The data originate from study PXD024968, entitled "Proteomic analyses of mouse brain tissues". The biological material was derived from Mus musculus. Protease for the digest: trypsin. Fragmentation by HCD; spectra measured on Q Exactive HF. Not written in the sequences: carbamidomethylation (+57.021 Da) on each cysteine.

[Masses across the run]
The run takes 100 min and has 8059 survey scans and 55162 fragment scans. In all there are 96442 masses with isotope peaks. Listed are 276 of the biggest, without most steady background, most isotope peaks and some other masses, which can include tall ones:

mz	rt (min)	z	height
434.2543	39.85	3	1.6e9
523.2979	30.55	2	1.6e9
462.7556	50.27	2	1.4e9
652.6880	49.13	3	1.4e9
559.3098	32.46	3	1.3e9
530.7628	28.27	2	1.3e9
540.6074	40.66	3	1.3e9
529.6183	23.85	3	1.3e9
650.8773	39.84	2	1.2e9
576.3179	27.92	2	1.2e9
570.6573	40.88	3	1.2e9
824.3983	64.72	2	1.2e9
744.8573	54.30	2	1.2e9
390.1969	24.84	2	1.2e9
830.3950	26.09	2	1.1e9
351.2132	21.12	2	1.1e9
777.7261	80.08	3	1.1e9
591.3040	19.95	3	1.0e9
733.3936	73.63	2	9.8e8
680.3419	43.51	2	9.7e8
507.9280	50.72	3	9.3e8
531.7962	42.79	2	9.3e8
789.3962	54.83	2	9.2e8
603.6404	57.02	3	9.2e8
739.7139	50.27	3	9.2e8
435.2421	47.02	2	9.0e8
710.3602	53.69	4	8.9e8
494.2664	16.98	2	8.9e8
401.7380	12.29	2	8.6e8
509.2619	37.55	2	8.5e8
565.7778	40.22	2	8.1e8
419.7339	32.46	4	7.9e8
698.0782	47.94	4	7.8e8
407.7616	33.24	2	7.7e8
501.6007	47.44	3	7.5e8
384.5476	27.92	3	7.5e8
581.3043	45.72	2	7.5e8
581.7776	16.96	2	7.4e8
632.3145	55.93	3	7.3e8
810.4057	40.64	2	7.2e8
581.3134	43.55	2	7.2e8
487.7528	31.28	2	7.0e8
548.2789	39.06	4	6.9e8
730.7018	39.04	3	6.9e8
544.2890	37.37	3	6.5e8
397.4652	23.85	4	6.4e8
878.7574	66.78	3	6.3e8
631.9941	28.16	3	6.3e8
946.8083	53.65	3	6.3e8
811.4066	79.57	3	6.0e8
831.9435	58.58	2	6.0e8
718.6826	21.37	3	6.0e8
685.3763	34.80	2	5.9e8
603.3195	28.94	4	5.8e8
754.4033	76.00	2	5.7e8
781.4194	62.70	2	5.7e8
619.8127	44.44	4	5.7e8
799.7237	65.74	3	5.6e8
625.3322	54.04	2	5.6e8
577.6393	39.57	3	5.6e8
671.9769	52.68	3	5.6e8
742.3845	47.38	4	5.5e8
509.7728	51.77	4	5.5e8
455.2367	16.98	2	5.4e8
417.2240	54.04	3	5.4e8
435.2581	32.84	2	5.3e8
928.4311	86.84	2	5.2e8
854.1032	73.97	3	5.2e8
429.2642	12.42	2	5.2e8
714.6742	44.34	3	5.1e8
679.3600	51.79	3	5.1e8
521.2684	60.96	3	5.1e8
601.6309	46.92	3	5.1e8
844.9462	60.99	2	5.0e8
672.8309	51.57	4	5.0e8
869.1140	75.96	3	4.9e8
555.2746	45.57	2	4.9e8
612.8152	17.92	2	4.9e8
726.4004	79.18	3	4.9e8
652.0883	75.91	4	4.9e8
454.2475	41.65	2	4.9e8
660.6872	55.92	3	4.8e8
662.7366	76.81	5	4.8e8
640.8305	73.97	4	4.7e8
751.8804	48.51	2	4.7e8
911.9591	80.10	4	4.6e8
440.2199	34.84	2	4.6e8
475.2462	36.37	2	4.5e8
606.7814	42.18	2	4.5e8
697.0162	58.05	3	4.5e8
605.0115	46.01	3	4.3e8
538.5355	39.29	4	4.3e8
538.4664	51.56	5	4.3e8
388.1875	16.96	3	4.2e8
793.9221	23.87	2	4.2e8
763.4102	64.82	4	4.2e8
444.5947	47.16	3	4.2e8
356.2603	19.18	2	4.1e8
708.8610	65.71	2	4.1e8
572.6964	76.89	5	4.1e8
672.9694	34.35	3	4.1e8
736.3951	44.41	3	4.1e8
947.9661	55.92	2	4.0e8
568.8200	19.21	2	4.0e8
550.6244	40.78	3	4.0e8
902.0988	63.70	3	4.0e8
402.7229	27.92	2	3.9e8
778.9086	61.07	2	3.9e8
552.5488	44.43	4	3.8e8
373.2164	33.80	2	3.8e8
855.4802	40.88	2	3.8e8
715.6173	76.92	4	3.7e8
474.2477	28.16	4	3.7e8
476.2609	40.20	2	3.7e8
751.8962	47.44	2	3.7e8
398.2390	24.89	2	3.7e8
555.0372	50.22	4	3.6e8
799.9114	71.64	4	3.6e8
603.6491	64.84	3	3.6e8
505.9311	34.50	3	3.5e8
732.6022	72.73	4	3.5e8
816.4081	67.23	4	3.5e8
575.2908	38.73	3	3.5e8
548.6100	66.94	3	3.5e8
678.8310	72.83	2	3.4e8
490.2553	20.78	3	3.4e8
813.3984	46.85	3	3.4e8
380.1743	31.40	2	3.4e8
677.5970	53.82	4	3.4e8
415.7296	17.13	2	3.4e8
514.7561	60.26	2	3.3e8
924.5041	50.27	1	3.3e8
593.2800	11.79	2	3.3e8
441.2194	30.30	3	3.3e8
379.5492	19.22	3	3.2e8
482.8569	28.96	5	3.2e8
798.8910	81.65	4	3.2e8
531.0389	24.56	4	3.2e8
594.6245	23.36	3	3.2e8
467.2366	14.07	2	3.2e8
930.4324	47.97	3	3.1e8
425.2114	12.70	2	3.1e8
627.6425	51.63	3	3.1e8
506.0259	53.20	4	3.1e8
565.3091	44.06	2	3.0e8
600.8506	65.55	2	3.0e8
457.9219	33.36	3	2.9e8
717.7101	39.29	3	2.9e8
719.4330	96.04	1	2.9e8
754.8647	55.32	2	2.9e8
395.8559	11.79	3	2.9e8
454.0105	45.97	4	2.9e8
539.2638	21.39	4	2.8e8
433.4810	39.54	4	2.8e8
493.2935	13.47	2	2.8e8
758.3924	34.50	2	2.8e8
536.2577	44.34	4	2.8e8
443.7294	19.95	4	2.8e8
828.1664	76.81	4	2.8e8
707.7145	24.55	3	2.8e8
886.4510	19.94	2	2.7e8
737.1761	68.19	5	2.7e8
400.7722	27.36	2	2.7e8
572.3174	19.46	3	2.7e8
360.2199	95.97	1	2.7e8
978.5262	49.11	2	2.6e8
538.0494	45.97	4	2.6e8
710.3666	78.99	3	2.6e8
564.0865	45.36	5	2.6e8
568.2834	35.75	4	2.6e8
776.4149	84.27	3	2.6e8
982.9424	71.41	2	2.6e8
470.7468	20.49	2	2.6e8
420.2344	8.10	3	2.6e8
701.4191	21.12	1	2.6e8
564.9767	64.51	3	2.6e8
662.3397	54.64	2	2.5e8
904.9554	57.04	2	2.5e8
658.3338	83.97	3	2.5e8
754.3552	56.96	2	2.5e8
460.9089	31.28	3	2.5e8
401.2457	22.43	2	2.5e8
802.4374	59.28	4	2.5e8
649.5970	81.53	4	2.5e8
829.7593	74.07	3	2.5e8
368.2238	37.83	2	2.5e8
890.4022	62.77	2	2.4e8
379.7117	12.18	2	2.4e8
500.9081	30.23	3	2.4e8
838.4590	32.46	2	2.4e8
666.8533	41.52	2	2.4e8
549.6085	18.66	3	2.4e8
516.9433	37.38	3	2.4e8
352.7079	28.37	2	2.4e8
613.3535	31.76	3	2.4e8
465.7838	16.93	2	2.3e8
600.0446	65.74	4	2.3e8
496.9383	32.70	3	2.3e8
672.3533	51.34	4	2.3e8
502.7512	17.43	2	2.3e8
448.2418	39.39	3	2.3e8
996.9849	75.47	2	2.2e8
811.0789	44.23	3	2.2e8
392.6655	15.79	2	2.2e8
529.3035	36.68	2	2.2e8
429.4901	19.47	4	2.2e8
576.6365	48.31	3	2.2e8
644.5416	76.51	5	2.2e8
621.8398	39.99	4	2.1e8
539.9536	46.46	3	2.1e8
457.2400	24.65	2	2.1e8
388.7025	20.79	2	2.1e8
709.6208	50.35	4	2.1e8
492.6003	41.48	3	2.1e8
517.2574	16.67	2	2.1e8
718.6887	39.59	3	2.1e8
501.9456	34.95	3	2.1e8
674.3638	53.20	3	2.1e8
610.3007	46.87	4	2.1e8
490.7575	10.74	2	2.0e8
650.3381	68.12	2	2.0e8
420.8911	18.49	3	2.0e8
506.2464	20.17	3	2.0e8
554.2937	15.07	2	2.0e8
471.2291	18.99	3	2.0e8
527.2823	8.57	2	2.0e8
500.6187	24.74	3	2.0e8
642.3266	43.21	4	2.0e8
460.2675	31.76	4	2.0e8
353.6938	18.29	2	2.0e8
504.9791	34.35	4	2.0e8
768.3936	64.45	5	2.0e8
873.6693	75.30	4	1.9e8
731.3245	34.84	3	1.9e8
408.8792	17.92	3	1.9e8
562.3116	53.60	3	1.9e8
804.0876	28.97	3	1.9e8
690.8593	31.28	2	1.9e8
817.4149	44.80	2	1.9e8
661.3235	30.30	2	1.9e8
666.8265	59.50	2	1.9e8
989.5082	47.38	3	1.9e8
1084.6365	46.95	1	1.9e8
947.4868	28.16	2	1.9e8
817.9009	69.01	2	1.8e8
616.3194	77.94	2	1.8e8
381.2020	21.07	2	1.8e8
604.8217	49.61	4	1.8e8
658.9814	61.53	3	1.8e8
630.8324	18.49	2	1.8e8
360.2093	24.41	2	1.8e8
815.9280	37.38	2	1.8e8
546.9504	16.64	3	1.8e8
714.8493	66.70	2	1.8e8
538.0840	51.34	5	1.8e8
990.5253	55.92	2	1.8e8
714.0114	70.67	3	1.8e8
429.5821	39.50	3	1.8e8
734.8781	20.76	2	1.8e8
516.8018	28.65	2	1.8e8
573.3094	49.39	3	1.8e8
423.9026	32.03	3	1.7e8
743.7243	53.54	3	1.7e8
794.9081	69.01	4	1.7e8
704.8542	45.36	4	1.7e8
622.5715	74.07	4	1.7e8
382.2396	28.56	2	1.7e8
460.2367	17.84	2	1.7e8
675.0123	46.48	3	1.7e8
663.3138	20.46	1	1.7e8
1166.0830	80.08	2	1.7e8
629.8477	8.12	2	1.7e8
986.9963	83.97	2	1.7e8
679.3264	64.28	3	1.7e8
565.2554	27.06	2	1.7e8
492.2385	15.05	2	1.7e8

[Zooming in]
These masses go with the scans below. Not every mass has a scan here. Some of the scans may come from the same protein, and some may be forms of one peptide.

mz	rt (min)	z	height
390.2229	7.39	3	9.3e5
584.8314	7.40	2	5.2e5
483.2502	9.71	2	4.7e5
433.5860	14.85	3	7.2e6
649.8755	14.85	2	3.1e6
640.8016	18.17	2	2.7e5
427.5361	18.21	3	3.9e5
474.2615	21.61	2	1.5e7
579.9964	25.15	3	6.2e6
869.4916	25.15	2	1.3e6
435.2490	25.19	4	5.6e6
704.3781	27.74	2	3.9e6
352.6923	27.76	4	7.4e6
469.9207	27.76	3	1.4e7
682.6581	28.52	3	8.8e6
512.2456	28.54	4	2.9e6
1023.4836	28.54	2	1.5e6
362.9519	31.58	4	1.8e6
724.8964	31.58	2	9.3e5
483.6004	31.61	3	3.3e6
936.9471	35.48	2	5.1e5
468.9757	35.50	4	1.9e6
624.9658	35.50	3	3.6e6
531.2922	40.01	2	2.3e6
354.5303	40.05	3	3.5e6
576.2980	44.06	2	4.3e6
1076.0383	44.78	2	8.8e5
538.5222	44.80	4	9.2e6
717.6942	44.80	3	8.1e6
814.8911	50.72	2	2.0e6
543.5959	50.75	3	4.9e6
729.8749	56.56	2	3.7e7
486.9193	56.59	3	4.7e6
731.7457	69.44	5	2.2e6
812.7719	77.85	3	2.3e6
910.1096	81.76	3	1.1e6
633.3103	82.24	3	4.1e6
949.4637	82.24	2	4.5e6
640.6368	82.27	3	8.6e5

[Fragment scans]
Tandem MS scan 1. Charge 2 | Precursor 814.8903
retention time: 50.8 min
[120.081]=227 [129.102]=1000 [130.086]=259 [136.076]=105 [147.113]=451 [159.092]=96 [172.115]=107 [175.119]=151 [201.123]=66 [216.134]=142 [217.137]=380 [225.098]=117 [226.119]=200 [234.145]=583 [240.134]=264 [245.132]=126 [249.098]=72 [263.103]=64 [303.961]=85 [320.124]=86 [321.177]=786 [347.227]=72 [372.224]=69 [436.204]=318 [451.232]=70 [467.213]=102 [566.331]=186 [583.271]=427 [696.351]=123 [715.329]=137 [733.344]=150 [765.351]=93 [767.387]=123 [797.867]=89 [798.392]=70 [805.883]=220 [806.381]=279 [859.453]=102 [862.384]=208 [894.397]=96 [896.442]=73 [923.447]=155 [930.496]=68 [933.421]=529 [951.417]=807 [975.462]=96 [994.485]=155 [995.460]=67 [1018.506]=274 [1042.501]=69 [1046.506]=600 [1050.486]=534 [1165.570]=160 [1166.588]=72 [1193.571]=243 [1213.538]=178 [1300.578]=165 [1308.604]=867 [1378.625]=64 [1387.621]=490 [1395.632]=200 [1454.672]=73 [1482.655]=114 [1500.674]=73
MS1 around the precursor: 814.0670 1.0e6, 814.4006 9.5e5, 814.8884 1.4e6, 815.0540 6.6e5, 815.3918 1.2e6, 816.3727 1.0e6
Match: WFRNEEAIFDSSK (confidence 0.99)
Assigned peaks: y1-H2O (129.102), b10 (1308.604), y3 (321.177), b8 (1046.506), y2 (234.145), b7 (933.421), y1 (147.113), y5 (583.271), y4 (436.204), p-NH3++ (806.381), a8 (1018.506), y1-NH3 (130.086), b9 (1193.571), Imm-F (120.081), p-H2O++ (805.883), b6 (862.384), b11 (1395.632), b5 (733.344), y2-H2O (216.134), b5-H2O (715.329), y7 (767.387), y6 (696.351), b12 (1482.655), b7++ (467.213), Imm-W (159.092), a12 (1454.672), y8 (896.442), int(FD) (263.103)

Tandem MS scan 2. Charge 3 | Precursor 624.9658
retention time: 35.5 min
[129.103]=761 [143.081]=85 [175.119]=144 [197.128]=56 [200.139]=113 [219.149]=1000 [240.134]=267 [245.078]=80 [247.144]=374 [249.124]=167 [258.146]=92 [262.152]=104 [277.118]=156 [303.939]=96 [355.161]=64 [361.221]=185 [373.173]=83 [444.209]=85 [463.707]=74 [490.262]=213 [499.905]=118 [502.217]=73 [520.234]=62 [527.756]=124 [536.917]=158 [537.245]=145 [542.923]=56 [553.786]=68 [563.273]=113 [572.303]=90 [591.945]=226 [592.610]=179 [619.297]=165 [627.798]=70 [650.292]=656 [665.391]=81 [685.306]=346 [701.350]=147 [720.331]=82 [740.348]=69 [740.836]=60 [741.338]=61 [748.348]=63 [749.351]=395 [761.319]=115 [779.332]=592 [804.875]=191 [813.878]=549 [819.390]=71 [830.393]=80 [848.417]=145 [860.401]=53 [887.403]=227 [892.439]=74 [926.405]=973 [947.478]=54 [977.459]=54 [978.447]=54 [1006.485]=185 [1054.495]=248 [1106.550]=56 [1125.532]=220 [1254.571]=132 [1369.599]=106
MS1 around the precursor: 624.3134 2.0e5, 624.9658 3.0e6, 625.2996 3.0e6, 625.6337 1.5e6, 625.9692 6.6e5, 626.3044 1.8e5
Match: VFEKDEAKFECEVSR (confidence 0.99)
Assigned peaks: a2 (219.149), y7 (926.405), y5 (650.292), y6 (779.332), y13++ (813.878), y12++ (749.351), b2 (247.144), y11++ (685.306), int(EK-H2O) (240.134), y8 (1054.495), y14++ (887.403), y14+++ (591.945), y9 (1125.532), y4 (490.262), y13-H2O++ (804.875), y3 (361.221), int(FE-CO) (249.124), b5 (619.297), int(FE) (277.118), y1 (175.119), y10 (1254.571), y8++ (527.756), y12+++ (499.905), y6-H2O (761.319), y9++ (563.273), int(AK) (200.139), y11 (1369.599), y2 (262.152), int(EK) (258.146), int(KDEA) (444.209), int(EKD) (373.173), int(DE) (245.078), y7++ (463.707), int(EKDE) (502.217), b7 (819.390), y10++ (627.798), y12-H2O++ (740.348), int(EKD-H2O) (355.161), b6 (748.348), y12-NH3++ 13C (741.338), y12-NH3++ (740.836), y13+++ (542.923), b8 (947.478)

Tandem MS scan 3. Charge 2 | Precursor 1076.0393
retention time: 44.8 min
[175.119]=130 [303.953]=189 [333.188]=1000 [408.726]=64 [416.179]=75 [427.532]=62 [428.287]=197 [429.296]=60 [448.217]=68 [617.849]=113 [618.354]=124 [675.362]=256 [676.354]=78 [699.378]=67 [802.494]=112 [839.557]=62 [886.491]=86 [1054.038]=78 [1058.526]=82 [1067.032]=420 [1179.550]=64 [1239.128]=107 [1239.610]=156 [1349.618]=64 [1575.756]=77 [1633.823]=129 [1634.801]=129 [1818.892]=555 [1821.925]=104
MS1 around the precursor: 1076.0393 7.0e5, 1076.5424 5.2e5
Match: GTQEITGDDRFELIKDGTR (confidence 0.90)
Assigned peaks: y3 (333.188), b16 (1818.892), p-H2O++ (1067.032), y11++ (675.362), y1 (175.119), y10++ 13C (618.354), y10++ (617.849), b14 (1575.756), b4 (416.179), y4 (448.217), b12 (1349.618)

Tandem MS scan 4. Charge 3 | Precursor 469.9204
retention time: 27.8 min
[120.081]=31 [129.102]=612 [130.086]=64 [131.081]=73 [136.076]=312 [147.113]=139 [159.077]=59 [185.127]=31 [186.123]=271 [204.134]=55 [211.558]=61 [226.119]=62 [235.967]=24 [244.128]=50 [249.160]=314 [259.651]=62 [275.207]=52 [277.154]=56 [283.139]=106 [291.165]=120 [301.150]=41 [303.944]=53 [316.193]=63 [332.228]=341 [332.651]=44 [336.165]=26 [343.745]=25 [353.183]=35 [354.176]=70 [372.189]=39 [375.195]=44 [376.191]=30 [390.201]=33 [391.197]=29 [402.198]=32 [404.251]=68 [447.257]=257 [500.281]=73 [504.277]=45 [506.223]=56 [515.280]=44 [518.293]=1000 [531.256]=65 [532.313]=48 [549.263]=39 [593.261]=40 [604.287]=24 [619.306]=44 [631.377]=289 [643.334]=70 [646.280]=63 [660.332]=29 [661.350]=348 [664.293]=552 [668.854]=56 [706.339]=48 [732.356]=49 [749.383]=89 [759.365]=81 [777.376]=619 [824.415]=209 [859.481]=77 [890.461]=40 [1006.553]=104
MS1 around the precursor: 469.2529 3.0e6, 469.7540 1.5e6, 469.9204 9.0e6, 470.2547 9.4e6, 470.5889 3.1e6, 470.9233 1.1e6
Match: ASDKFDIIADGKK (confidence 0.99)
Assigned peaks: y5 (518.293), b7 (777.376), y1-H2O (129.102), b6 (664.293), y3 (332.228), y6 (631.377), int(GK) (186.123), y4 (447.257), y1 (147.113), y9 (1006.553), a7 (749.383), b7-H2O (759.365), y8 (859.481), y5-H2O (500.281), a2 (131.081), b5-H2O (531.256), y1-NH3 (130.086), y6++ (316.193), b6-H2O (646.280), y5++ (259.651), b2 (159.077), y12++ (668.854), int(DKFD) (506.223), y2 (275.207), int(DK) (244.128), b6++ (332.651), int(DGK) (301.150), b8 (890.461), b5 (549.263), int(ADGK) (372.189), b4 (402.198), int(IA) (185.127), Imm-F (120.081), int(DKF) (391.197)

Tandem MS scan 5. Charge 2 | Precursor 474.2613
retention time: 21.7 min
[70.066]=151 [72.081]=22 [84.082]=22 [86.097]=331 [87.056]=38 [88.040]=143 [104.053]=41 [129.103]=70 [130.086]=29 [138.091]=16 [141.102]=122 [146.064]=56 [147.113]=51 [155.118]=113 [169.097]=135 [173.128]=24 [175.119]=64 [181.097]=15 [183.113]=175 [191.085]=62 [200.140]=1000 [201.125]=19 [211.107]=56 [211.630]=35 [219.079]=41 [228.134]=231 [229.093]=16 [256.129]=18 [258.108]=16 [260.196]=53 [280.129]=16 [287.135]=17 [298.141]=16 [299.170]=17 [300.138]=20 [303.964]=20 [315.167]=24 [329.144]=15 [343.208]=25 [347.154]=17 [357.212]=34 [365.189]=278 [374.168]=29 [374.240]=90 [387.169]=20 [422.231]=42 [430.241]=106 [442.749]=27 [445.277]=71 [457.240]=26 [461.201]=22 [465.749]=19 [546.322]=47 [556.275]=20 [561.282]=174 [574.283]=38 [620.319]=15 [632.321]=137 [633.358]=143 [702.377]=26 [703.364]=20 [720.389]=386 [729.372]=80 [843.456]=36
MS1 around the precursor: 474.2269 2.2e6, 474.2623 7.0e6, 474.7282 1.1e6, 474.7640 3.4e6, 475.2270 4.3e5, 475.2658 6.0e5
Match: NLSSTANLK (confidence 0.99)
Assigned peaks: a2 (200.140), y7 (720.389), Imm-L/I (86.097), b2 (228.134), int(LS-H2O) (183.113), y6 (633.358), y3 (374.240), y4 (445.277), y1-H2O (129.103), b2-NH3 (211.107), y2 (260.196), y1 (147.113), y5 (546.322), a1 (87.056), b6 (574.283), y3-NH3 (357.212), y1-NH3 (130.086), int(STAN) (374.168), y7-H2O (702.377), b3 (315.167), int(LS-CO) (173.128), Imm-K-NH3 (84.082), b6-H2O (556.275), y7-NH3 (703.364), int(LS) (201.125), p-NH3++ (465.749), int(TAN) (287.135), int(ANL) (299.170), int(SSTA) (347.154), b3-NH3 (298.141)

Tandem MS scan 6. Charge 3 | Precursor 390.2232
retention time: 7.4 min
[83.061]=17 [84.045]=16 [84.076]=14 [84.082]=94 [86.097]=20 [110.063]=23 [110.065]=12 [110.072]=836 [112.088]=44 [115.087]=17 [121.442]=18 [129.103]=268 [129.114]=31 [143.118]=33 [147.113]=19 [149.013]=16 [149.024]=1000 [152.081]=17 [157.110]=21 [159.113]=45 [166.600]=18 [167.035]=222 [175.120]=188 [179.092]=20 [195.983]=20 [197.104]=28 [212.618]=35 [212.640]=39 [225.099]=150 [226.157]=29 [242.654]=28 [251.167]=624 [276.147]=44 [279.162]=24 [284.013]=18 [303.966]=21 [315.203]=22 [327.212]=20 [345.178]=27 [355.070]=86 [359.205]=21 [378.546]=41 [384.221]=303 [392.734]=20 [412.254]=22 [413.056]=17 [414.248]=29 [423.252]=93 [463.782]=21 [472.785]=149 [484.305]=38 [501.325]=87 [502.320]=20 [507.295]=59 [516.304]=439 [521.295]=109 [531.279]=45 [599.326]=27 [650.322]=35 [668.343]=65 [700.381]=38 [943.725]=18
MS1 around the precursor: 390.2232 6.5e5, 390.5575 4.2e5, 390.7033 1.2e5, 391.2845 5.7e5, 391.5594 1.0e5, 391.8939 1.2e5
Match: HSVKTDGLRR (confidence 0.99)
Assigned peaks: Imm-H (110.072), y4++ (251.167), y9++ (516.304), p-H2O+++ (384.221), y1 (175.120), b2 (225.099), y8++ (472.785), Imm-K-NH3 (84.082), y7++ (423.252), y4 (501.325), b6 (668.343), y9-H2O++ (507.295), Imm-R-NH3 (112.088), y6-NH3 (700.381), y4-NH3 (484.305), b6-H2O (650.322), Imm-R (129.114), y7-H2O++ (414.248), y4-NH3++ (242.654), a2 (197.104), y5-NH3 (599.326), int(KTD) (345.178), int(SVK) (315.203), y6++ (359.205), y1-H2O (157.110), y8-H2O++ (463.782), int(GLR) (327.212), Imm-L/I (86.097)

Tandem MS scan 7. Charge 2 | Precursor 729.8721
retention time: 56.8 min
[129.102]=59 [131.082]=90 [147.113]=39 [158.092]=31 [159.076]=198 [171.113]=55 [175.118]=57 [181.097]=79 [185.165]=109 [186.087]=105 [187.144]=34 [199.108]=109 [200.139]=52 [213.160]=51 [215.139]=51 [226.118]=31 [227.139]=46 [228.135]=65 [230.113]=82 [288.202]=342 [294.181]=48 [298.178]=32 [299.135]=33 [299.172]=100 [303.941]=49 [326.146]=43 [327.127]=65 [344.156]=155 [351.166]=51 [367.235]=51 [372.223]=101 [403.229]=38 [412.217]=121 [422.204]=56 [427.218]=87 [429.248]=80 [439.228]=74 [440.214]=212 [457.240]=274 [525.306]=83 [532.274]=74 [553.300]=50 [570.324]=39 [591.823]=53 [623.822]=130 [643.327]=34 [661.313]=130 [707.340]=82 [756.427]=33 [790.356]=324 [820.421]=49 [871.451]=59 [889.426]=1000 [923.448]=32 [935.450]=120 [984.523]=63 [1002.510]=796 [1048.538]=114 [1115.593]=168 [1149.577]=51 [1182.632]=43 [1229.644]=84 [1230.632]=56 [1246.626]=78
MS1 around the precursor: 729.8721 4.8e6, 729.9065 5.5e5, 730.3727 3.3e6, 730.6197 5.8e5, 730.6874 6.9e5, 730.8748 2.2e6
Match: SAANLIVEEEDLR (confidence 0.99)
Assigned peaks: y7 (889.426), y8 (1002.510), y2 (288.202), y6 (790.356), b5 (457.240), b5-NH3 (440.214), b2 (159.076), y9 (1115.593), b4 (344.156), y5 (661.313), int(IV-CO) (185.165), int(AN) (186.087), int(ANL) (299.172), a2 (131.082), y10 (1229.644), b3 (230.113), a5 (429.248), y4 (532.274), b5-H2O (439.228), int(NL) (228.135), b4-NH3 (327.127), y1 (175.118), int(NL-CO) (200.139), int(IV) (213.160), b6-NH3 (553.300), b4-H2O (326.146), b6 (570.324), y3 (403.229), y1-NH3 (158.092)

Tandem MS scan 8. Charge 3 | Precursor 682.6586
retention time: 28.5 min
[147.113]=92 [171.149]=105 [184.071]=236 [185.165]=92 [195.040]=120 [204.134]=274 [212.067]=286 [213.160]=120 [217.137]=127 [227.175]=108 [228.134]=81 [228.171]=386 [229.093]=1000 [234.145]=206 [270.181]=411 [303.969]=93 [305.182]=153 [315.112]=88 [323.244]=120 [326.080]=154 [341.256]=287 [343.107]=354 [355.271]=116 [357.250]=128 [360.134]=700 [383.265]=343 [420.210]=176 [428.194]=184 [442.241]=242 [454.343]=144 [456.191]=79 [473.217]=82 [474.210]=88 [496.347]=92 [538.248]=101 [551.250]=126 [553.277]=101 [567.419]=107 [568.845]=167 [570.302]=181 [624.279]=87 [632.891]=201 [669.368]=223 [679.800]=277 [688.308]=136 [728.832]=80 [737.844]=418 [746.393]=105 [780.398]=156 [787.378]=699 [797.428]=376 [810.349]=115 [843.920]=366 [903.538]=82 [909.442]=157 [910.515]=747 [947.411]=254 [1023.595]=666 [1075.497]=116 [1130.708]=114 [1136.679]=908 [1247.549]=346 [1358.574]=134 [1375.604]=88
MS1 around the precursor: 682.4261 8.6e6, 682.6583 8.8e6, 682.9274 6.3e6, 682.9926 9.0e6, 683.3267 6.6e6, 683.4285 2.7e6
Match: NNMIVVQGDKHQMMSEGK (confidence 0.99)
Assigned peaks: b2 (229.093), b3 (360.134), y14++ (787.378), y13++ (737.844), y15++ (843.920), b3-NH3 (343.107), y11 (1247.549), b2-NH3 (212.067), y12-NH3++ (679.800), y2 (204.134), y8 (947.411), y4 (420.210), y16++ (909.442), y12++ (688.308), y12-NH3 (1358.574), y5 (551.250), int(IV) (213.160), y9 (1075.497), y7 (810.349), y1 (147.113), int(IV-CO) (185.165), y8++ (474.210), y12 (1375.604), y11++ (624.279), b4 (473.217), int(VQ) (228.134), y13-H2O++ (728.832), b4-NH3 (456.191)

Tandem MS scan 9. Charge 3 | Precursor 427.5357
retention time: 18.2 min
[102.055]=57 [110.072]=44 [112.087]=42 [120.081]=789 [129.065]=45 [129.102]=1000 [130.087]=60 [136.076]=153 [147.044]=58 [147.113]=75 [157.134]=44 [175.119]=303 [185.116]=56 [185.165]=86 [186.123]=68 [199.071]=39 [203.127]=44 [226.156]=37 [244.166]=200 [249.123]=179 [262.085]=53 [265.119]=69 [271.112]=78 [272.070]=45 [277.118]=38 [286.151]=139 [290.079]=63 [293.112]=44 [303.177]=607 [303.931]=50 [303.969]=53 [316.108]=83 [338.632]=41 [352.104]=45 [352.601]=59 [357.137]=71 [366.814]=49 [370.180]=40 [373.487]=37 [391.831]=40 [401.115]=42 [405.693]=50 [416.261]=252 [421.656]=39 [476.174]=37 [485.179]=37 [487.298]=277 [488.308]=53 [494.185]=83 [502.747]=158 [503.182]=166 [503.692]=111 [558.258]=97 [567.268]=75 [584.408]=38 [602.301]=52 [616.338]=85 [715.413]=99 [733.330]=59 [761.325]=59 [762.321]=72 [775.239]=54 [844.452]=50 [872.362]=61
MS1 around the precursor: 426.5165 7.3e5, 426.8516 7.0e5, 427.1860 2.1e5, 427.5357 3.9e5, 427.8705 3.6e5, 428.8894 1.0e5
Match: FECEVSREPK (confidence 0.99)
Assigned peaks: y1-H2O (129.102), Imm-F (120.081), y2 (244.166), a2 (249.123), y8++ (502.747), y6 (715.413), y9-H2O++ (558.258), y5 (616.338), y1 (147.113), y9++ (567.268), y1-NH3 (130.087), Imm-E (102.055), y7 (844.452), Imm-R-NH3 (112.087), b2 (277.118), y2-H2O (226.156)

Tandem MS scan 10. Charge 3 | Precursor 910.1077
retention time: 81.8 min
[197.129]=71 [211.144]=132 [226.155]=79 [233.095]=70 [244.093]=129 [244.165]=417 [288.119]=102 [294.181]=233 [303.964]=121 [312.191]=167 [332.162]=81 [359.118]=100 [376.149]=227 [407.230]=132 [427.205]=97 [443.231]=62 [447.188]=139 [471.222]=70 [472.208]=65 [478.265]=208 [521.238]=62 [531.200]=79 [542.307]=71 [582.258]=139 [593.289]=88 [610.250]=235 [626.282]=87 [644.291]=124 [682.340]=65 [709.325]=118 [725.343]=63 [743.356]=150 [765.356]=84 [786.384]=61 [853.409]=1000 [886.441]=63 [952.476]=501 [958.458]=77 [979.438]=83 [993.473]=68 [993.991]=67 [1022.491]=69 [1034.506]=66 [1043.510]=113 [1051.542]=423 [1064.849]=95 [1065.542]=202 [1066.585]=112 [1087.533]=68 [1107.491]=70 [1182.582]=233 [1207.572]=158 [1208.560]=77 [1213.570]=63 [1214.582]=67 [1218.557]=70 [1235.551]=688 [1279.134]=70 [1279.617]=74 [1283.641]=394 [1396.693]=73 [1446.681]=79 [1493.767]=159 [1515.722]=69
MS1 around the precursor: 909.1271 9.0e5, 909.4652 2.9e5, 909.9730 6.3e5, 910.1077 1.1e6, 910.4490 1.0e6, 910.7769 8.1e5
Match: TADQDLVVDAGQPLTMVVPYDAYPK and a sodium ion in place of a proton (+21.982 Da), position not fixed by the fragments (confidence 0.90)
Assigned peaks: y7 (853.409), b12 (1235.551), y8 (952.476), y9 (1051.542), y2 (244.165), y11 (1283.641), int(PYDAY) (610.250), int(PLT-H2O) (294.181), y10 (1182.582), int(PYD) (376.149), y4 (478.265), int(PLT) (312.191), y13 (1493.767), b7 (743.356), int(PYDA) (447.188), y3 (407.230), int(PL) (211.144), int(DQ) (244.093), b6 (644.291), b3 (288.119), int(DQD) (359.118), y7++ (427.205), y5 (593.289), b6-H2O (626.282), b9 (979.438), int(TMV) (332.162), y2-H2O (226.155), b5 (531.200), int(VP) (197.129), b11 (1107.491), int(TM) (233.095), y18++ (993.473), y9-NH3 (1034.506), b7-H2O (725.343), int(PLTM) (443.231)

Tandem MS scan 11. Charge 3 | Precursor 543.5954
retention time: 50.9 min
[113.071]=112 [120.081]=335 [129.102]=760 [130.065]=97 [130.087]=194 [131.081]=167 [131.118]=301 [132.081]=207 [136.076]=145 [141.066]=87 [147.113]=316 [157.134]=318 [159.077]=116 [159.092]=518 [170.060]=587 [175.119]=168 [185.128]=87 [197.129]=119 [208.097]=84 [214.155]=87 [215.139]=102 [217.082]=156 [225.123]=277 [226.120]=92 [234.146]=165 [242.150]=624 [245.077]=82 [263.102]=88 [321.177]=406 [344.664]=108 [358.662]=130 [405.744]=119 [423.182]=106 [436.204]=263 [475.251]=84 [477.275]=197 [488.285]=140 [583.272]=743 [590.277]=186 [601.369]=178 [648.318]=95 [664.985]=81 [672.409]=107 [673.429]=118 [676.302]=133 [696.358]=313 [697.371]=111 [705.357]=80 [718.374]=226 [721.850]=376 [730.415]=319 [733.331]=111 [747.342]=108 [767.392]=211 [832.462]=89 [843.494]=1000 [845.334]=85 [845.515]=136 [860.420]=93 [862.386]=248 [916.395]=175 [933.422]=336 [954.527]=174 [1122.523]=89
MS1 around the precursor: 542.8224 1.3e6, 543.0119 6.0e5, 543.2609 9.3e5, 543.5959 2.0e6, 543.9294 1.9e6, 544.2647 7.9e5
Same neutral mass as scan 1, at another charge and at about the same time. Recurring here: scan 1's b7, y1, y2, y3, y4, y5, y6 and y7.
Match: WFRNEEAIFDSSK (confidence 0.99)
Assigned peaks: y1-H2O (129.102), y5 (583.272), Imm-W (159.092), y3 (321.177), y12++ (721.850), b7 (933.422), Imm-F (120.081), y1 (147.113), y6 (696.358), y4 (436.204), b6 (862.386), y7 (767.392), y1-NH3 (130.087), b7-NH3 (916.395), y2 (234.146), b5-NH3++ (358.662), b6-NH3++ (423.182), y11++ (648.318)

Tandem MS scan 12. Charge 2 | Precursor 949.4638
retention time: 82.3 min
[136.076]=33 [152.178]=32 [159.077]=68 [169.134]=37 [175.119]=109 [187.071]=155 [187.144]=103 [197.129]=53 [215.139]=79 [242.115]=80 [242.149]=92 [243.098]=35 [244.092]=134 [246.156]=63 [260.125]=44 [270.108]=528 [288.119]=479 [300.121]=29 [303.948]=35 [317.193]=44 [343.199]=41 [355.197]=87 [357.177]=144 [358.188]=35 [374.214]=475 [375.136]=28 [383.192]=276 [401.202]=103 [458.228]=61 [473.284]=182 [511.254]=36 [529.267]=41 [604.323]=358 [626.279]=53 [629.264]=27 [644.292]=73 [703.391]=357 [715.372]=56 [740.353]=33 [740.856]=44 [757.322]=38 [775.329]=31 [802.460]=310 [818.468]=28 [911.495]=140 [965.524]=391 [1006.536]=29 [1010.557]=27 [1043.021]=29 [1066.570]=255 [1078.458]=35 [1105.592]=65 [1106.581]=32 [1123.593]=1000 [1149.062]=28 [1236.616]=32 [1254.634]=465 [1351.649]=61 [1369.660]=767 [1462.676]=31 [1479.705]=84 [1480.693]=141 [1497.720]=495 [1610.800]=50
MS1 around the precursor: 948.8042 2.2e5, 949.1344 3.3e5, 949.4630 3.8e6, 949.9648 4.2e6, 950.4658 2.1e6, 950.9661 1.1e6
Match: DATLQDMGTYVVMVGAAR (confidence 0.99)
Assigned peaks: y11 (1123.593), y13 (1369.660), b3-H2O (270.108), y14 (1497.720), b3 (288.119), y4 (374.214), y12 (1254.634), y9 (965.524), y6 (604.323), y7 (703.391), y8 (802.460), b4-H2O (383.192), y10 (1066.570), y5 (473.284), b2 (187.071), int(LQD) (357.177), y14-NH3 (1480.693), int(QD) (244.092), y1 (175.119), int(TL-CO) (187.144), b4 (401.202), int(LQ) (242.149), y14-H2O (1479.705), int(TL) (215.139), b6 (644.292), a2 (159.077), y11-H2O (1105.592), y2 (246.156), int(TLQD) (458.228), y13-H2O (1351.649), int(TL-H2O) (197.129), b6-H2O (626.279), y15 (1610.800), a3 (260.125), y3 (317.193), y14-NH3++ (740.856), int(TLQ) (343.199), b5 (529.267), b7-H2O (757.322), b5-H2O (511.254), b10-H2O (1078.458), Imm-Y (136.076), y14-H2O++ (740.353), y12-H2O (1236.616), b7 (775.329), int(QDM) (375.136)

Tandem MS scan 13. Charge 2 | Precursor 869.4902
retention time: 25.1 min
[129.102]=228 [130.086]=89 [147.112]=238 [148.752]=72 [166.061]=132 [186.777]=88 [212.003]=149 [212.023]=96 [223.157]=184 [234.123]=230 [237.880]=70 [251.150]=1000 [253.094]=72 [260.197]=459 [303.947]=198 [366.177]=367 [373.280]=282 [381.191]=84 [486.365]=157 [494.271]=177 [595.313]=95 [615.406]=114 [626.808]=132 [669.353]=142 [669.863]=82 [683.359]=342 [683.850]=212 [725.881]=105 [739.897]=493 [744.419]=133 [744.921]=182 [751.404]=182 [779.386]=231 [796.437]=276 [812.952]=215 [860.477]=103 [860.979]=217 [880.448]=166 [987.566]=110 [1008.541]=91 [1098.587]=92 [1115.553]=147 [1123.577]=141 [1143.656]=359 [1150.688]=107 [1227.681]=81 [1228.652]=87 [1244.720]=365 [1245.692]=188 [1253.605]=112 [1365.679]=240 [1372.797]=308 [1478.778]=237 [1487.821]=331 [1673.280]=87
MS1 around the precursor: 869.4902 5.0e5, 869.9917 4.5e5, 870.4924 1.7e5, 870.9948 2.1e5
Match: LHDKTGVEKDEIILK (confidence 0.99)
Assigned peaks: b2 (251.150), b13++ (739.897), y2 (260.197), b3 (366.177), y11 (1244.720), y10 (1143.656), b12++ (683.359), y13 (1487.821), y12 (1372.797), y3 (373.280), b14++ (796.437), b12 (1365.679), y1 (147.112), b13 (1478.778), y1-H2O (129.102), p-NH3++ (860.979), y14++ (812.952), a2 (223.157), b7 (751.404), y13++ 13C (744.921), b4 (494.271), b8 (880.448), y4 (486.365), b10 (1123.577), y13++ (744.419), b11++ (626.808), y5 (615.406), y8 (987.566), p-H2O++ (860.477), b5 (595.313), b9 (1008.541), y1-NH3 (130.086), y11-NH3 (1227.681), int(HD) (253.094)

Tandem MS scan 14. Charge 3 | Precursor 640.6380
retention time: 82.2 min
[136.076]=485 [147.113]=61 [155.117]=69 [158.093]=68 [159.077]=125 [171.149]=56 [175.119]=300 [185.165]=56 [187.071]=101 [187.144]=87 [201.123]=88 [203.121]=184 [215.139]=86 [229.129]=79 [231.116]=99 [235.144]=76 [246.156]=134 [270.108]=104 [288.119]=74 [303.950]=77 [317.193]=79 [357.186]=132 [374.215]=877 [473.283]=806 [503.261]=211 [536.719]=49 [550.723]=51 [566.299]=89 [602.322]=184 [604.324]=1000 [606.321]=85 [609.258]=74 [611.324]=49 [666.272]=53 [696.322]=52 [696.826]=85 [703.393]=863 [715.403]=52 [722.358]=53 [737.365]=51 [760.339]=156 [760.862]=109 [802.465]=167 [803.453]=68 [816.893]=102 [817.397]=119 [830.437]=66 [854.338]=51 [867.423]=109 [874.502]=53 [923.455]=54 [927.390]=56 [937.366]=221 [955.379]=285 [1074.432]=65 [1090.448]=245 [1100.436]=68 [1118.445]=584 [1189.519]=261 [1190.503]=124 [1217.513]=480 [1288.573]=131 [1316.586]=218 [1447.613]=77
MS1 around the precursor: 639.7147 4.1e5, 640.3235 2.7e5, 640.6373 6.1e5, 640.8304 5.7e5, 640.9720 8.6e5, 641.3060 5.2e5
Relative to scan 12, the neutral mass is about 21.98 Da heavier. Shared peaks include scan 12's y1, y2, y3, y4, y5, y6, y7 and y8. Moved by the same mass: that scan's b6 to 666.272.
Match: DATLQDMGTYVVMVGAAR, carrying a sodium ion in place of a proton (+21.982 Da) at an undetermined site (confidence 0.90)
Assigned peaks: y6 (604.324), y4 (374.215), y7 (703.393), y5 (473.283), b10 (1118.445), Imm-Y (136.076), b11 (1217.513), y1 (175.119), b9 (955.379), a11 (1189.519), a10 (1090.448), b9-H2O (937.366), b12 (1316.586), int(VM-CO) (203.121), y8 (802.465), y2 (246.156), y4-NH3 (357.186), a2 (159.077), y15++ 13C (817.397), y16++ (867.423), b3-H2O (270.108), y15++ (816.893), b2 (187.071), int(VM) (231.116), int(TL-CO) (187.144), int(TL) (215.139), y13++ 13C (696.826), y2-NH3 (229.129), y3 (317.193), b13 (1447.613), b3 (288.119), y1-NH3 (158.093), b10-H2O (1100.436), a9 (927.390), b6 (666.272), y13++ (696.322), b8 (854.338)

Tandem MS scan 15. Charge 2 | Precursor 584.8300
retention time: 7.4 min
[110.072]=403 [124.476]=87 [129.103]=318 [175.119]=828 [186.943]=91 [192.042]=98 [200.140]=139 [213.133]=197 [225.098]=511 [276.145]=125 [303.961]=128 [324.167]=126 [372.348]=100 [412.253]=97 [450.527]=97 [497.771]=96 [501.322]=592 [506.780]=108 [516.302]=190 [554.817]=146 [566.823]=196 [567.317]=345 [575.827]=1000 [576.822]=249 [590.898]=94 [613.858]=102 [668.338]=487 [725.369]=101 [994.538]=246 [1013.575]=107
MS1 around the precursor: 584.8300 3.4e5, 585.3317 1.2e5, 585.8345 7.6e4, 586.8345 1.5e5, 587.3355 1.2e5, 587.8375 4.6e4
Same neutral mass as scan 6, at another charge and at about the same time. Shared peaks include scan 6's b2, b6, y1, y4 and y9++.
Match: HSVKTDGLRR (confidence 0.99)
Assigned peaks: p-H2O++ (575.827), y1 (175.119), y4 (501.322), b2 (225.098), b6 (668.338), Imm-H (110.072), b9 (994.538), y9++ (516.302), b3 (324.167), y9-H2O (1013.575), b7 (725.369), b9++ (497.771)

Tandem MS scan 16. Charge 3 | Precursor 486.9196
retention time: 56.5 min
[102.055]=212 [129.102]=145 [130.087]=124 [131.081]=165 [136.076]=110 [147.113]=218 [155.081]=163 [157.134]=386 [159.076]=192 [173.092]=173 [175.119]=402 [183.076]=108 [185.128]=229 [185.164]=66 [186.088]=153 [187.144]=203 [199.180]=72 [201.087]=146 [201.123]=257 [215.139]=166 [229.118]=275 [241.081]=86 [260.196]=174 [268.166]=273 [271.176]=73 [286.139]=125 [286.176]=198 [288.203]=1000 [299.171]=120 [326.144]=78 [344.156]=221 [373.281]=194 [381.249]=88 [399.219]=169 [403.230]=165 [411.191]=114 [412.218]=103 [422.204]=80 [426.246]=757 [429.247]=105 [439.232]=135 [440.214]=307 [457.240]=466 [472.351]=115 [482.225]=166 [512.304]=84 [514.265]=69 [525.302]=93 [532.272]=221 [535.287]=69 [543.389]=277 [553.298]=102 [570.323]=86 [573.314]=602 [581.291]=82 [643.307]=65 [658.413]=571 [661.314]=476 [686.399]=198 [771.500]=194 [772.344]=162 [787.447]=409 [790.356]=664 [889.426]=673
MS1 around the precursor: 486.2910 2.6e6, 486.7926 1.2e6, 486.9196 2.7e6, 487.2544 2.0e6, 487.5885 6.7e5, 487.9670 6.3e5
The same neutral mass as scan 7, in a different charge state and at about the same time. Recurring here: that scan's b6, y1, y2, y3, y4, y5, y6 and y7.
Match: SAANLIVEEEDLR (confidence 0.99)
Assigned peaks: y2 (288.203), y7 (889.426), y6 (790.356), y5 (661.314), b5 (457.240), y1 (175.119), b5-NH3 (440.214), b4 (344.156), y4 (532.272), Imm-E (102.055), b2 (159.076), a2 (131.081), y3 (403.230), y6-H2O (772.344), b5-H2O (439.232), int(ANL) (299.171), a5 (429.247), b6-NH3 (553.298), b6 (570.323), b4-H2O (326.144), y2-NH3 (271.176), y4-H2O (514.265), y5-H2O (643.307)
Probably mixed in: AITLFPPGR (2+), giving b2 (185.128), b3 (286.176), y4 (426.246), y5 (573.314), y6 (686.399), y7 (787.447)

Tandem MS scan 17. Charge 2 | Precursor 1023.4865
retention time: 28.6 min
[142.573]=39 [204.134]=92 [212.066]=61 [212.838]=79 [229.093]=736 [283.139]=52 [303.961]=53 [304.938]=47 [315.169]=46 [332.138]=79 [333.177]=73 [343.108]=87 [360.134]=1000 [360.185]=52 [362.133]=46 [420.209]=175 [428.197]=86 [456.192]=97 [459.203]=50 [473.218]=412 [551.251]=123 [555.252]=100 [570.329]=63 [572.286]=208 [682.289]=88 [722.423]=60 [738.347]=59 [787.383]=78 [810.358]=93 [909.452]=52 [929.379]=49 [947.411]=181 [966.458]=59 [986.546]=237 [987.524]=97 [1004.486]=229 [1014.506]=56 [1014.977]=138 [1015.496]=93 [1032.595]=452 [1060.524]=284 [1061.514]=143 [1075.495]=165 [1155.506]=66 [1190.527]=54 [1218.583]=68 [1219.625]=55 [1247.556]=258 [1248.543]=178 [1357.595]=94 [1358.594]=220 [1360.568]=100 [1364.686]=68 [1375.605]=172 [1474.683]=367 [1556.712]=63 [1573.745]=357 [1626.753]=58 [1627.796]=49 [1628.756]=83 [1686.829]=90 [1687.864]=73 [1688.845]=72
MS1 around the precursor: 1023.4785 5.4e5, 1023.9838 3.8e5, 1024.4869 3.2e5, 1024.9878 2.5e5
The same neutral mass as scan 8, in a different charge state and at about the same time. Shared peaks include scan 8's y5, y7, y8, y9, y11, y12, y14++ and y16++.
Match: NNMIVVQGDKHQMMSEGK (confidence 0.99)
Assigned peaks: b3 (360.134), b2 (229.093), b4 (473.218), y13 (1474.683), y14 (1573.745), y11 (1247.556), y12-NH3 (1358.594), b5 (572.286), y8 (947.411), y4 (420.209), y12 (1375.605), y9 (1075.495), p-NH3++ (1014.977), y5 (551.251), b5-NH3 (555.252), b4-NH3 (456.192), y12-H2O (1357.595), y7 (810.358), y2 (204.134), y15 (1686.829), y6 (682.289), b3-NH3 (343.108), a3 (332.138), y14++ (787.383), y3 (333.177), b12 (1364.686), y14-NH3 (1556.712), b2-NH3 (212.066), y17++ (966.458), b14 (1626.753), y10 (1190.527), y16++ (909.452), y3-H2O (315.169)

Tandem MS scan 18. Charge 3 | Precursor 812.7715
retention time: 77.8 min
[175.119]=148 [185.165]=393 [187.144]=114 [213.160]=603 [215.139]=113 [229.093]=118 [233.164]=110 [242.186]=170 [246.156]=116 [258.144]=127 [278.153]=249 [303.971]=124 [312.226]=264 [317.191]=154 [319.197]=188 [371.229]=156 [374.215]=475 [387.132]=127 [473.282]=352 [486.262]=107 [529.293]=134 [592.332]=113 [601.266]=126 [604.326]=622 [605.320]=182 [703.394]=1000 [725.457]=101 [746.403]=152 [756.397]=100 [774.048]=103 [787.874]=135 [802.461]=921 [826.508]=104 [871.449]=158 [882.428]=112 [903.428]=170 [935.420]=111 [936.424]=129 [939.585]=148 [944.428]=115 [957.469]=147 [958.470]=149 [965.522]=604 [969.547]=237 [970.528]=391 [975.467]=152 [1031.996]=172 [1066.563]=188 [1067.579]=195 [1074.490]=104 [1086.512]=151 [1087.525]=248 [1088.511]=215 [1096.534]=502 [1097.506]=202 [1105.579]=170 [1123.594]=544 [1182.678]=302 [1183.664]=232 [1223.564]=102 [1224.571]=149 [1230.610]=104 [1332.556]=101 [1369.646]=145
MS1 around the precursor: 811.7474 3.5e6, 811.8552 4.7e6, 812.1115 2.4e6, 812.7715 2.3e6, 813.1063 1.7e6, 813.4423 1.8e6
Against scan 12, this peptide measures about 538.38 Da heavier. The peaks in common include that scan's y5, y6, y7, y8, y9, y10, y11 and y13. Moved by the same mass: that scan's b2 to 725.457 (b7 here), b3 to 826.508 (b8 here), b4 to 939.585 (b9 here), b6 to 1182.678 (b11 here).
Match: VLVVKDATLQDMGTYVVMVGAAR (confidence 0.99)
Assigned peaks: y7 (703.394), y8 (802.461), y6 (604.326), y9 (965.522), b2 (213.160), y11 (1123.594), y4 (374.215), a2 (185.165), y5 (473.282), b11 (1182.678), b3 (312.226), b6-NH3++ (319.197), y10 (1066.563), y11-H2O (1105.579), y3 (317.191), b9 (939.585), y1 (175.119), y13 (1369.646), y2 (246.156), int(TL-CO) (187.144), int(TL) (215.139), b8 (826.508), b7 (725.457)

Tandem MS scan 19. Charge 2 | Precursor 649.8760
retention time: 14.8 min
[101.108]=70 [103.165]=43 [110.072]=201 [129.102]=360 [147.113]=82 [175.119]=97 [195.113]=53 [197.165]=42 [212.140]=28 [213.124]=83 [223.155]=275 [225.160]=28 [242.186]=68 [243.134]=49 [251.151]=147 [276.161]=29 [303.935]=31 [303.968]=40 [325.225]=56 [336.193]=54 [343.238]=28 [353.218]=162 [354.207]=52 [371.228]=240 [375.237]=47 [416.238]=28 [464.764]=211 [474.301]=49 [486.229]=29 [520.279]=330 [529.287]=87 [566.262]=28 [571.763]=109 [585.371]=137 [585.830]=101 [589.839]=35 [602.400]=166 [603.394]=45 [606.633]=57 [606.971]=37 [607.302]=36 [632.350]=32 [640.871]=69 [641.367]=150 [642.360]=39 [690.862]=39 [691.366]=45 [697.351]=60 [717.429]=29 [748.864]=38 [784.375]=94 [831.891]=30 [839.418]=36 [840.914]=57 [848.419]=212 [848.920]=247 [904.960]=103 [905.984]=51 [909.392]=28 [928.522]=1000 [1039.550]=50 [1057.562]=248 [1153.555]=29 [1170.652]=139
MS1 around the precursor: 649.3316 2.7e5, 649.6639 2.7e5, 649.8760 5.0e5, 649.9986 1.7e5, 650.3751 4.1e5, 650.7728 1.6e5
Match: KLEPNDKVVTR (confidence 0.99)
Assigned peaks: y8 (928.522), y9-H2O++ (520.279), y9 (1057.562), b3 (371.228), y8++ (464.764), y5 (602.400), b3-H2O (353.218), p-NH3++ (641.367), y10 (1170.652), y5-NH3 (585.371), y10++ (585.830), y1 (175.119), y9++ (529.287), a1 (101.108), p-H2O++ (640.871), b2 (242.186), b6 (697.351), b3-NH3 (354.207), y9-H2O (1039.550), int(LE) (243.134), y4 (474.301), y3 (375.237), y6 (717.429), a3 (343.238), b2-NH3 (225.160), y7++ (416.238)

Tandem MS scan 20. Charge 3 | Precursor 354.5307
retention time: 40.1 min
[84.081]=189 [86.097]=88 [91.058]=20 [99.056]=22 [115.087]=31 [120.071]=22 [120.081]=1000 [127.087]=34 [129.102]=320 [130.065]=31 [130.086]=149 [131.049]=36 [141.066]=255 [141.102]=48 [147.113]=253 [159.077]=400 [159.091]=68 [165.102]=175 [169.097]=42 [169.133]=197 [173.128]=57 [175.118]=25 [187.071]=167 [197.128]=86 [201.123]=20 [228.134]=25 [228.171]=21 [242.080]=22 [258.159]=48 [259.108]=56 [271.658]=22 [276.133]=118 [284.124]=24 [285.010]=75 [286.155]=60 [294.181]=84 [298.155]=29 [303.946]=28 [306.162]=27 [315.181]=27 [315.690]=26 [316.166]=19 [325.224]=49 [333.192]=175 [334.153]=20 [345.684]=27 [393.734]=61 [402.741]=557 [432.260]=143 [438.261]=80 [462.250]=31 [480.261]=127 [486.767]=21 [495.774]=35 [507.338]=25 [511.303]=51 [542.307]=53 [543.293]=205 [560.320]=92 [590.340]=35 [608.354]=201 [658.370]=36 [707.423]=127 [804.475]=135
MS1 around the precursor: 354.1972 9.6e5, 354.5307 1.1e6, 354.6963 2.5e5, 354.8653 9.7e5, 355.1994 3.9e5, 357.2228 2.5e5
Match: ADAPVKWFK (confidence 0.99)
Assigned peaks: Imm-F (120.081), y6++ (402.741), a2 (159.077), y1-H2O (129.102), y1 (147.113), y4 (608.354), int(PV-CO) (169.133), Imm-K-NH3 (84.081), b2 (187.071), y1-NH3 (130.086), y6 (804.475), y5 (707.423), y3 (480.261), int(PV) (197.128), y2 (294.181), y7++ (438.261), Imm-W (159.091), int(PVKW) (511.303), int(PVK) (325.224), int(AP-CO) (141.102), int(AP) (169.097), int(PVKWF) (658.370), y8++ (495.774), y3-H2O (462.250), int(KW) (315.181), int(WF-CO) (306.162), int(DAP) (284.124), int(VK) (228.171), y8-H2O++ (486.767), int(WF) (334.153)

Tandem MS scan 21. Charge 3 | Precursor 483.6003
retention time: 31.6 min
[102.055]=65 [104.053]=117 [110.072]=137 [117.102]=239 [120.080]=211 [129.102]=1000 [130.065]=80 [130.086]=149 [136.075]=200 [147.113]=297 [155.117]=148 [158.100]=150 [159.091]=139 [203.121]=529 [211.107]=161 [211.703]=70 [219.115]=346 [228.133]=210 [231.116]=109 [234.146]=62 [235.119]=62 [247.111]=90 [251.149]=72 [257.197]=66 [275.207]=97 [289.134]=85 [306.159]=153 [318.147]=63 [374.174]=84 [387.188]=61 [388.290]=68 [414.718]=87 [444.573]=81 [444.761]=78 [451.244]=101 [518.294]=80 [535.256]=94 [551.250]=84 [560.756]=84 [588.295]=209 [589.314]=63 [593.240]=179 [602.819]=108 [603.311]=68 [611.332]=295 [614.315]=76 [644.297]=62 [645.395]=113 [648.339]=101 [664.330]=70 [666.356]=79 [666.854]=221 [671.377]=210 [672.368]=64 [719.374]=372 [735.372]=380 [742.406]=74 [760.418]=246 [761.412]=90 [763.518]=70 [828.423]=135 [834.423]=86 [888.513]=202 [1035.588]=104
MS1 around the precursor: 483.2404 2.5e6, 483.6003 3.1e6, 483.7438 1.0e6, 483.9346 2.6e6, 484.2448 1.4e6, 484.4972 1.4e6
Match: VQWFKDGAEIKK (confidence 0.99)
Assigned peaks: y1-H2O (129.102), y1 (147.113), y10++ (611.332), y7 (760.418), y11-NH3++ (666.854), Imm-F (120.080), b2 (228.133), y8 (888.513), b2-NH3 (211.107), y1-NH3 (130.086), Imm-W (159.091), y6 (645.395), y10-NH3++ (602.819), y9 (1035.588), y2 (275.207), y9++ (518.294), y11-H2O++ (666.356), y8++ (444.761), y7-H2O (742.406), y3 (388.290), y2-H2O (257.197), Imm-E (102.055)
Probably mixed in: M[+15.9949]VALMQEK (2+), giving b2 (247.111), b3 (318.147), y4 (535.256), y5 (648.339), y6 (719.374)

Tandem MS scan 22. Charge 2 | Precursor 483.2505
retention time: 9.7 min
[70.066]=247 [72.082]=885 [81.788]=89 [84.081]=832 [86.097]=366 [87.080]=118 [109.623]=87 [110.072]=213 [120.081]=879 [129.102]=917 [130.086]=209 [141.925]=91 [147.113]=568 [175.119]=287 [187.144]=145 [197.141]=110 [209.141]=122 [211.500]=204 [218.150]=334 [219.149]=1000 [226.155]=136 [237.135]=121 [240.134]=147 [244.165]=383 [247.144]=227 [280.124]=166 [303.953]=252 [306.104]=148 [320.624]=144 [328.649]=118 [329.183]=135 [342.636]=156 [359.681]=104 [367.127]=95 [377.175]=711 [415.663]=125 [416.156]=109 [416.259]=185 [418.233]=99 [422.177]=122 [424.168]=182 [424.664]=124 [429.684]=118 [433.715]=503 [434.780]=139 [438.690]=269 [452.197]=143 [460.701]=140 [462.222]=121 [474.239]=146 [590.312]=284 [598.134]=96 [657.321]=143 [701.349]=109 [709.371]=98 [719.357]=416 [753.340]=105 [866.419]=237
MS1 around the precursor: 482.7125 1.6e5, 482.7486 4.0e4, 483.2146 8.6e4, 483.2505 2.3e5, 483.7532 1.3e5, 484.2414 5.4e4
Compared with scan 2, this peptide measures about 907.39 Da lighter. The peaks in common include scan 2's b2. Shifted by that mass, divided by the ion's charge: scan 2's y9 to 218.150 (y2 here), y11 to 462.222 (y4 here), y14++ to 433.715 (y7++ here).
Match: VFEKDEAK (confidence 0.99)
Assigned peaks: a2 (219.149), y1-H2O (129.102), Imm-V (72.082), Imm-F (120.081), Imm-K-NH3 (84.081), y1 (147.113), y7++ (433.715), y6 (719.357), y2 (218.150), y5 (590.312), y7 (866.419), b2 (247.144), y1-NH3 (130.086), p-H2O++ (474.239), y3-H2O (329.183), y4 (462.222), y6-H2O (701.349)

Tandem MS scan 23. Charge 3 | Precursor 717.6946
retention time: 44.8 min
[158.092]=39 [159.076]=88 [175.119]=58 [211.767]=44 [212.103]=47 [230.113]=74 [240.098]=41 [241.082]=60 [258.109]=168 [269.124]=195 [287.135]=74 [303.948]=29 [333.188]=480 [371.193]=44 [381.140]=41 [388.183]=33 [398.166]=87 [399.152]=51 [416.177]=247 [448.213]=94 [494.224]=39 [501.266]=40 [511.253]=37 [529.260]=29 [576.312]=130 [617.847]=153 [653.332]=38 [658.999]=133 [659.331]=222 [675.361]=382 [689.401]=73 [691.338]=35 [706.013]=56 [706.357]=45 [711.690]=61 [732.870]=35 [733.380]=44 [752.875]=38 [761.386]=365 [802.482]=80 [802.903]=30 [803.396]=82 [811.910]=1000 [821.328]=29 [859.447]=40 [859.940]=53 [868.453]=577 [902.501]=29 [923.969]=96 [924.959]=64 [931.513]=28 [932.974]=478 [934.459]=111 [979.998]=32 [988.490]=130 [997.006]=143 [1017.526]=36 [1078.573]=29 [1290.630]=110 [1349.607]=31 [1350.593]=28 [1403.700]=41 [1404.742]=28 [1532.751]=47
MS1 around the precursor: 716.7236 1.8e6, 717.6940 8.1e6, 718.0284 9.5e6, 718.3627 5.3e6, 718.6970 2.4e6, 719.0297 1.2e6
The same neutral mass as scan 3, in a different charge state and at about the same time. Recurring here: that scan's b4, b12, y1, y3, y4, y10++ and y11++.
Match: GTQEITGDDRFELIKDGTR (confidence 0.99)
Assigned peaks: y14++ (811.910), y15++ (868.453), y3 (333.188), y16++ (932.974), y11++ (675.361), y13++ (761.386), b4 (416.177), b3-H2O (269.124), int(QE) (258.109), y10++ (617.847), y17++ (997.006), y5 (576.312), y17-NH3++ (988.490), y16-H2O++ (923.969), y4 (448.213), b2 (159.076), b4-H2O (398.166), y14-NH3++ (803.396), y7 (802.482), b3 (287.135), int(TQ) (230.113), y6 (689.401), p-H2O+++ (711.690), y1 (175.119), y15-NH3++ (859.940), b4-NH3 (399.152), int(TQ-H2O) (212.103), int(QEI) (371.193), int(QE-H2O) (240.098), a5 (501.266), y15-H2O++ (859.447), y1-NH3 (158.092), y13-NH3++ (752.875), b5-H2O (511.253), y12++ (732.870), a4 (388.183), b12 (1349.607), y14-H2O++ (802.903), b5 (529.260), y8 (931.513)

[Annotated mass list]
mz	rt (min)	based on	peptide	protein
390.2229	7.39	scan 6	HSVKTDGLRR	Ttn
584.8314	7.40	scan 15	HSVKTDGLRR	Ttn
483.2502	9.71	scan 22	VFEKDEAK	Ttn
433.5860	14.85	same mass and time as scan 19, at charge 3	KLEPNDKVVTR	Ttn
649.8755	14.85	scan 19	KLEPNDKVVTR	Ttn
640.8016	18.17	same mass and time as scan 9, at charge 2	FECEVSREPK	Ttn
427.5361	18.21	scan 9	FECEVSREPK	Ttn
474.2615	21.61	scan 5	NLSSTANLK	Ttn
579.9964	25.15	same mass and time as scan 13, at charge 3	LHDKTGVEKDEIILK	Ttn
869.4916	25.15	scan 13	LHDKTGVEKDEIILK	Ttn
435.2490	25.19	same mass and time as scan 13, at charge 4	LHDKTGVEKDEIILK	Ttn
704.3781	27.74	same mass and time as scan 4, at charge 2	ASDKFDIIADGKK	Ttn
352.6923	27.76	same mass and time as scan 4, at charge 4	ASDKFDIIADGKK	Ttn
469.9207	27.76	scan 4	ASDKFDIIADGKK	Ttn
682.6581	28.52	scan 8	NNMIVVQGDKHQMMSEGK	Ttn
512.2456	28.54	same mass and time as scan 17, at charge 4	NNMIVVQGDKHQMMSEGK	Ttn
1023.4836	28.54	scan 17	NNMIVVQGDKHQMMSEGK	Ttn
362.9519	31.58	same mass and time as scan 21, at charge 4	VQWFKDGAEIKK	Ttn
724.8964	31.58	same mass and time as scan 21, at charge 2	VQWFKDGAEIKK	Ttn
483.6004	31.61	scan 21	VQWFKDGAEIKK	Ttn
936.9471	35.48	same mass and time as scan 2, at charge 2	VFEKDEAKFECEVSR	Ttn
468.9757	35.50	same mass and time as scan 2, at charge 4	VFEKDEAKFECEVSR	Ttn
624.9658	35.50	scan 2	VFEKDEAKFECEVSR	Ttn
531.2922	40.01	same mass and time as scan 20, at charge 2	ADAPVKWFK	Ttn
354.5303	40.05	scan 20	ADAPVKWFK	Ttn
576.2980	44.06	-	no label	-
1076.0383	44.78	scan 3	GTQEITGDDRFELIKDGTR	Ttn
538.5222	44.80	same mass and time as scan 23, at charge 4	GTQEITGDDRFELIKDGTR	Ttn
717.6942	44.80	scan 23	GTQEITGDDRFELIKDGTR	Ttn
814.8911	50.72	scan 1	WFRNEEAIFDSSK	Ttn
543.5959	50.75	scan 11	WFRNEEAIFDSSK	Ttn
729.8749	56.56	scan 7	SAANLIVEEEDLR	Ttn
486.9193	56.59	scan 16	SAANLIVEEEDLR	Ttn
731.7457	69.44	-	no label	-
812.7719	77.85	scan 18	VLVVKDATLQDMGTYVVMVGAAR	Ttn
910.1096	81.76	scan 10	TADQDLVVDAGQPLTMVVPYDAYPK + a sodium ion in place of a proton (+21.982 Da) (site open)	Ttn
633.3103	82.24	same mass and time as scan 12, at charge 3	DATLQDMGTYVVMVGAAR	Ttn
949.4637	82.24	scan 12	DATLQDMGTYVVMVGAAR	Ttn
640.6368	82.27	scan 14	DATLQDMGTYVVMVGAAR plus a sodium ion in place of a proton (+21.982 Da), site not determined	Ttn

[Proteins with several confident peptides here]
- Scans 1, 2, 3, 4, 5, 6, 7, 8, 9, 10, 11, 12, 13, 14, 15, 16, 17, 18, 19, 20, 21, 22 and 23: 17 peptides of Titin (Ttn, A2ASS6). These scans cover residues 13315-13327, 13438-13446, 13458-13472, 13496-13505, 13640-13657, 13664-13682, 13833-13841, 14023-14033, 14193-14204, 14396-14418, 14461-14473, 14512-14524, 14736-14753 and 14793-14817 of its 35213 residues.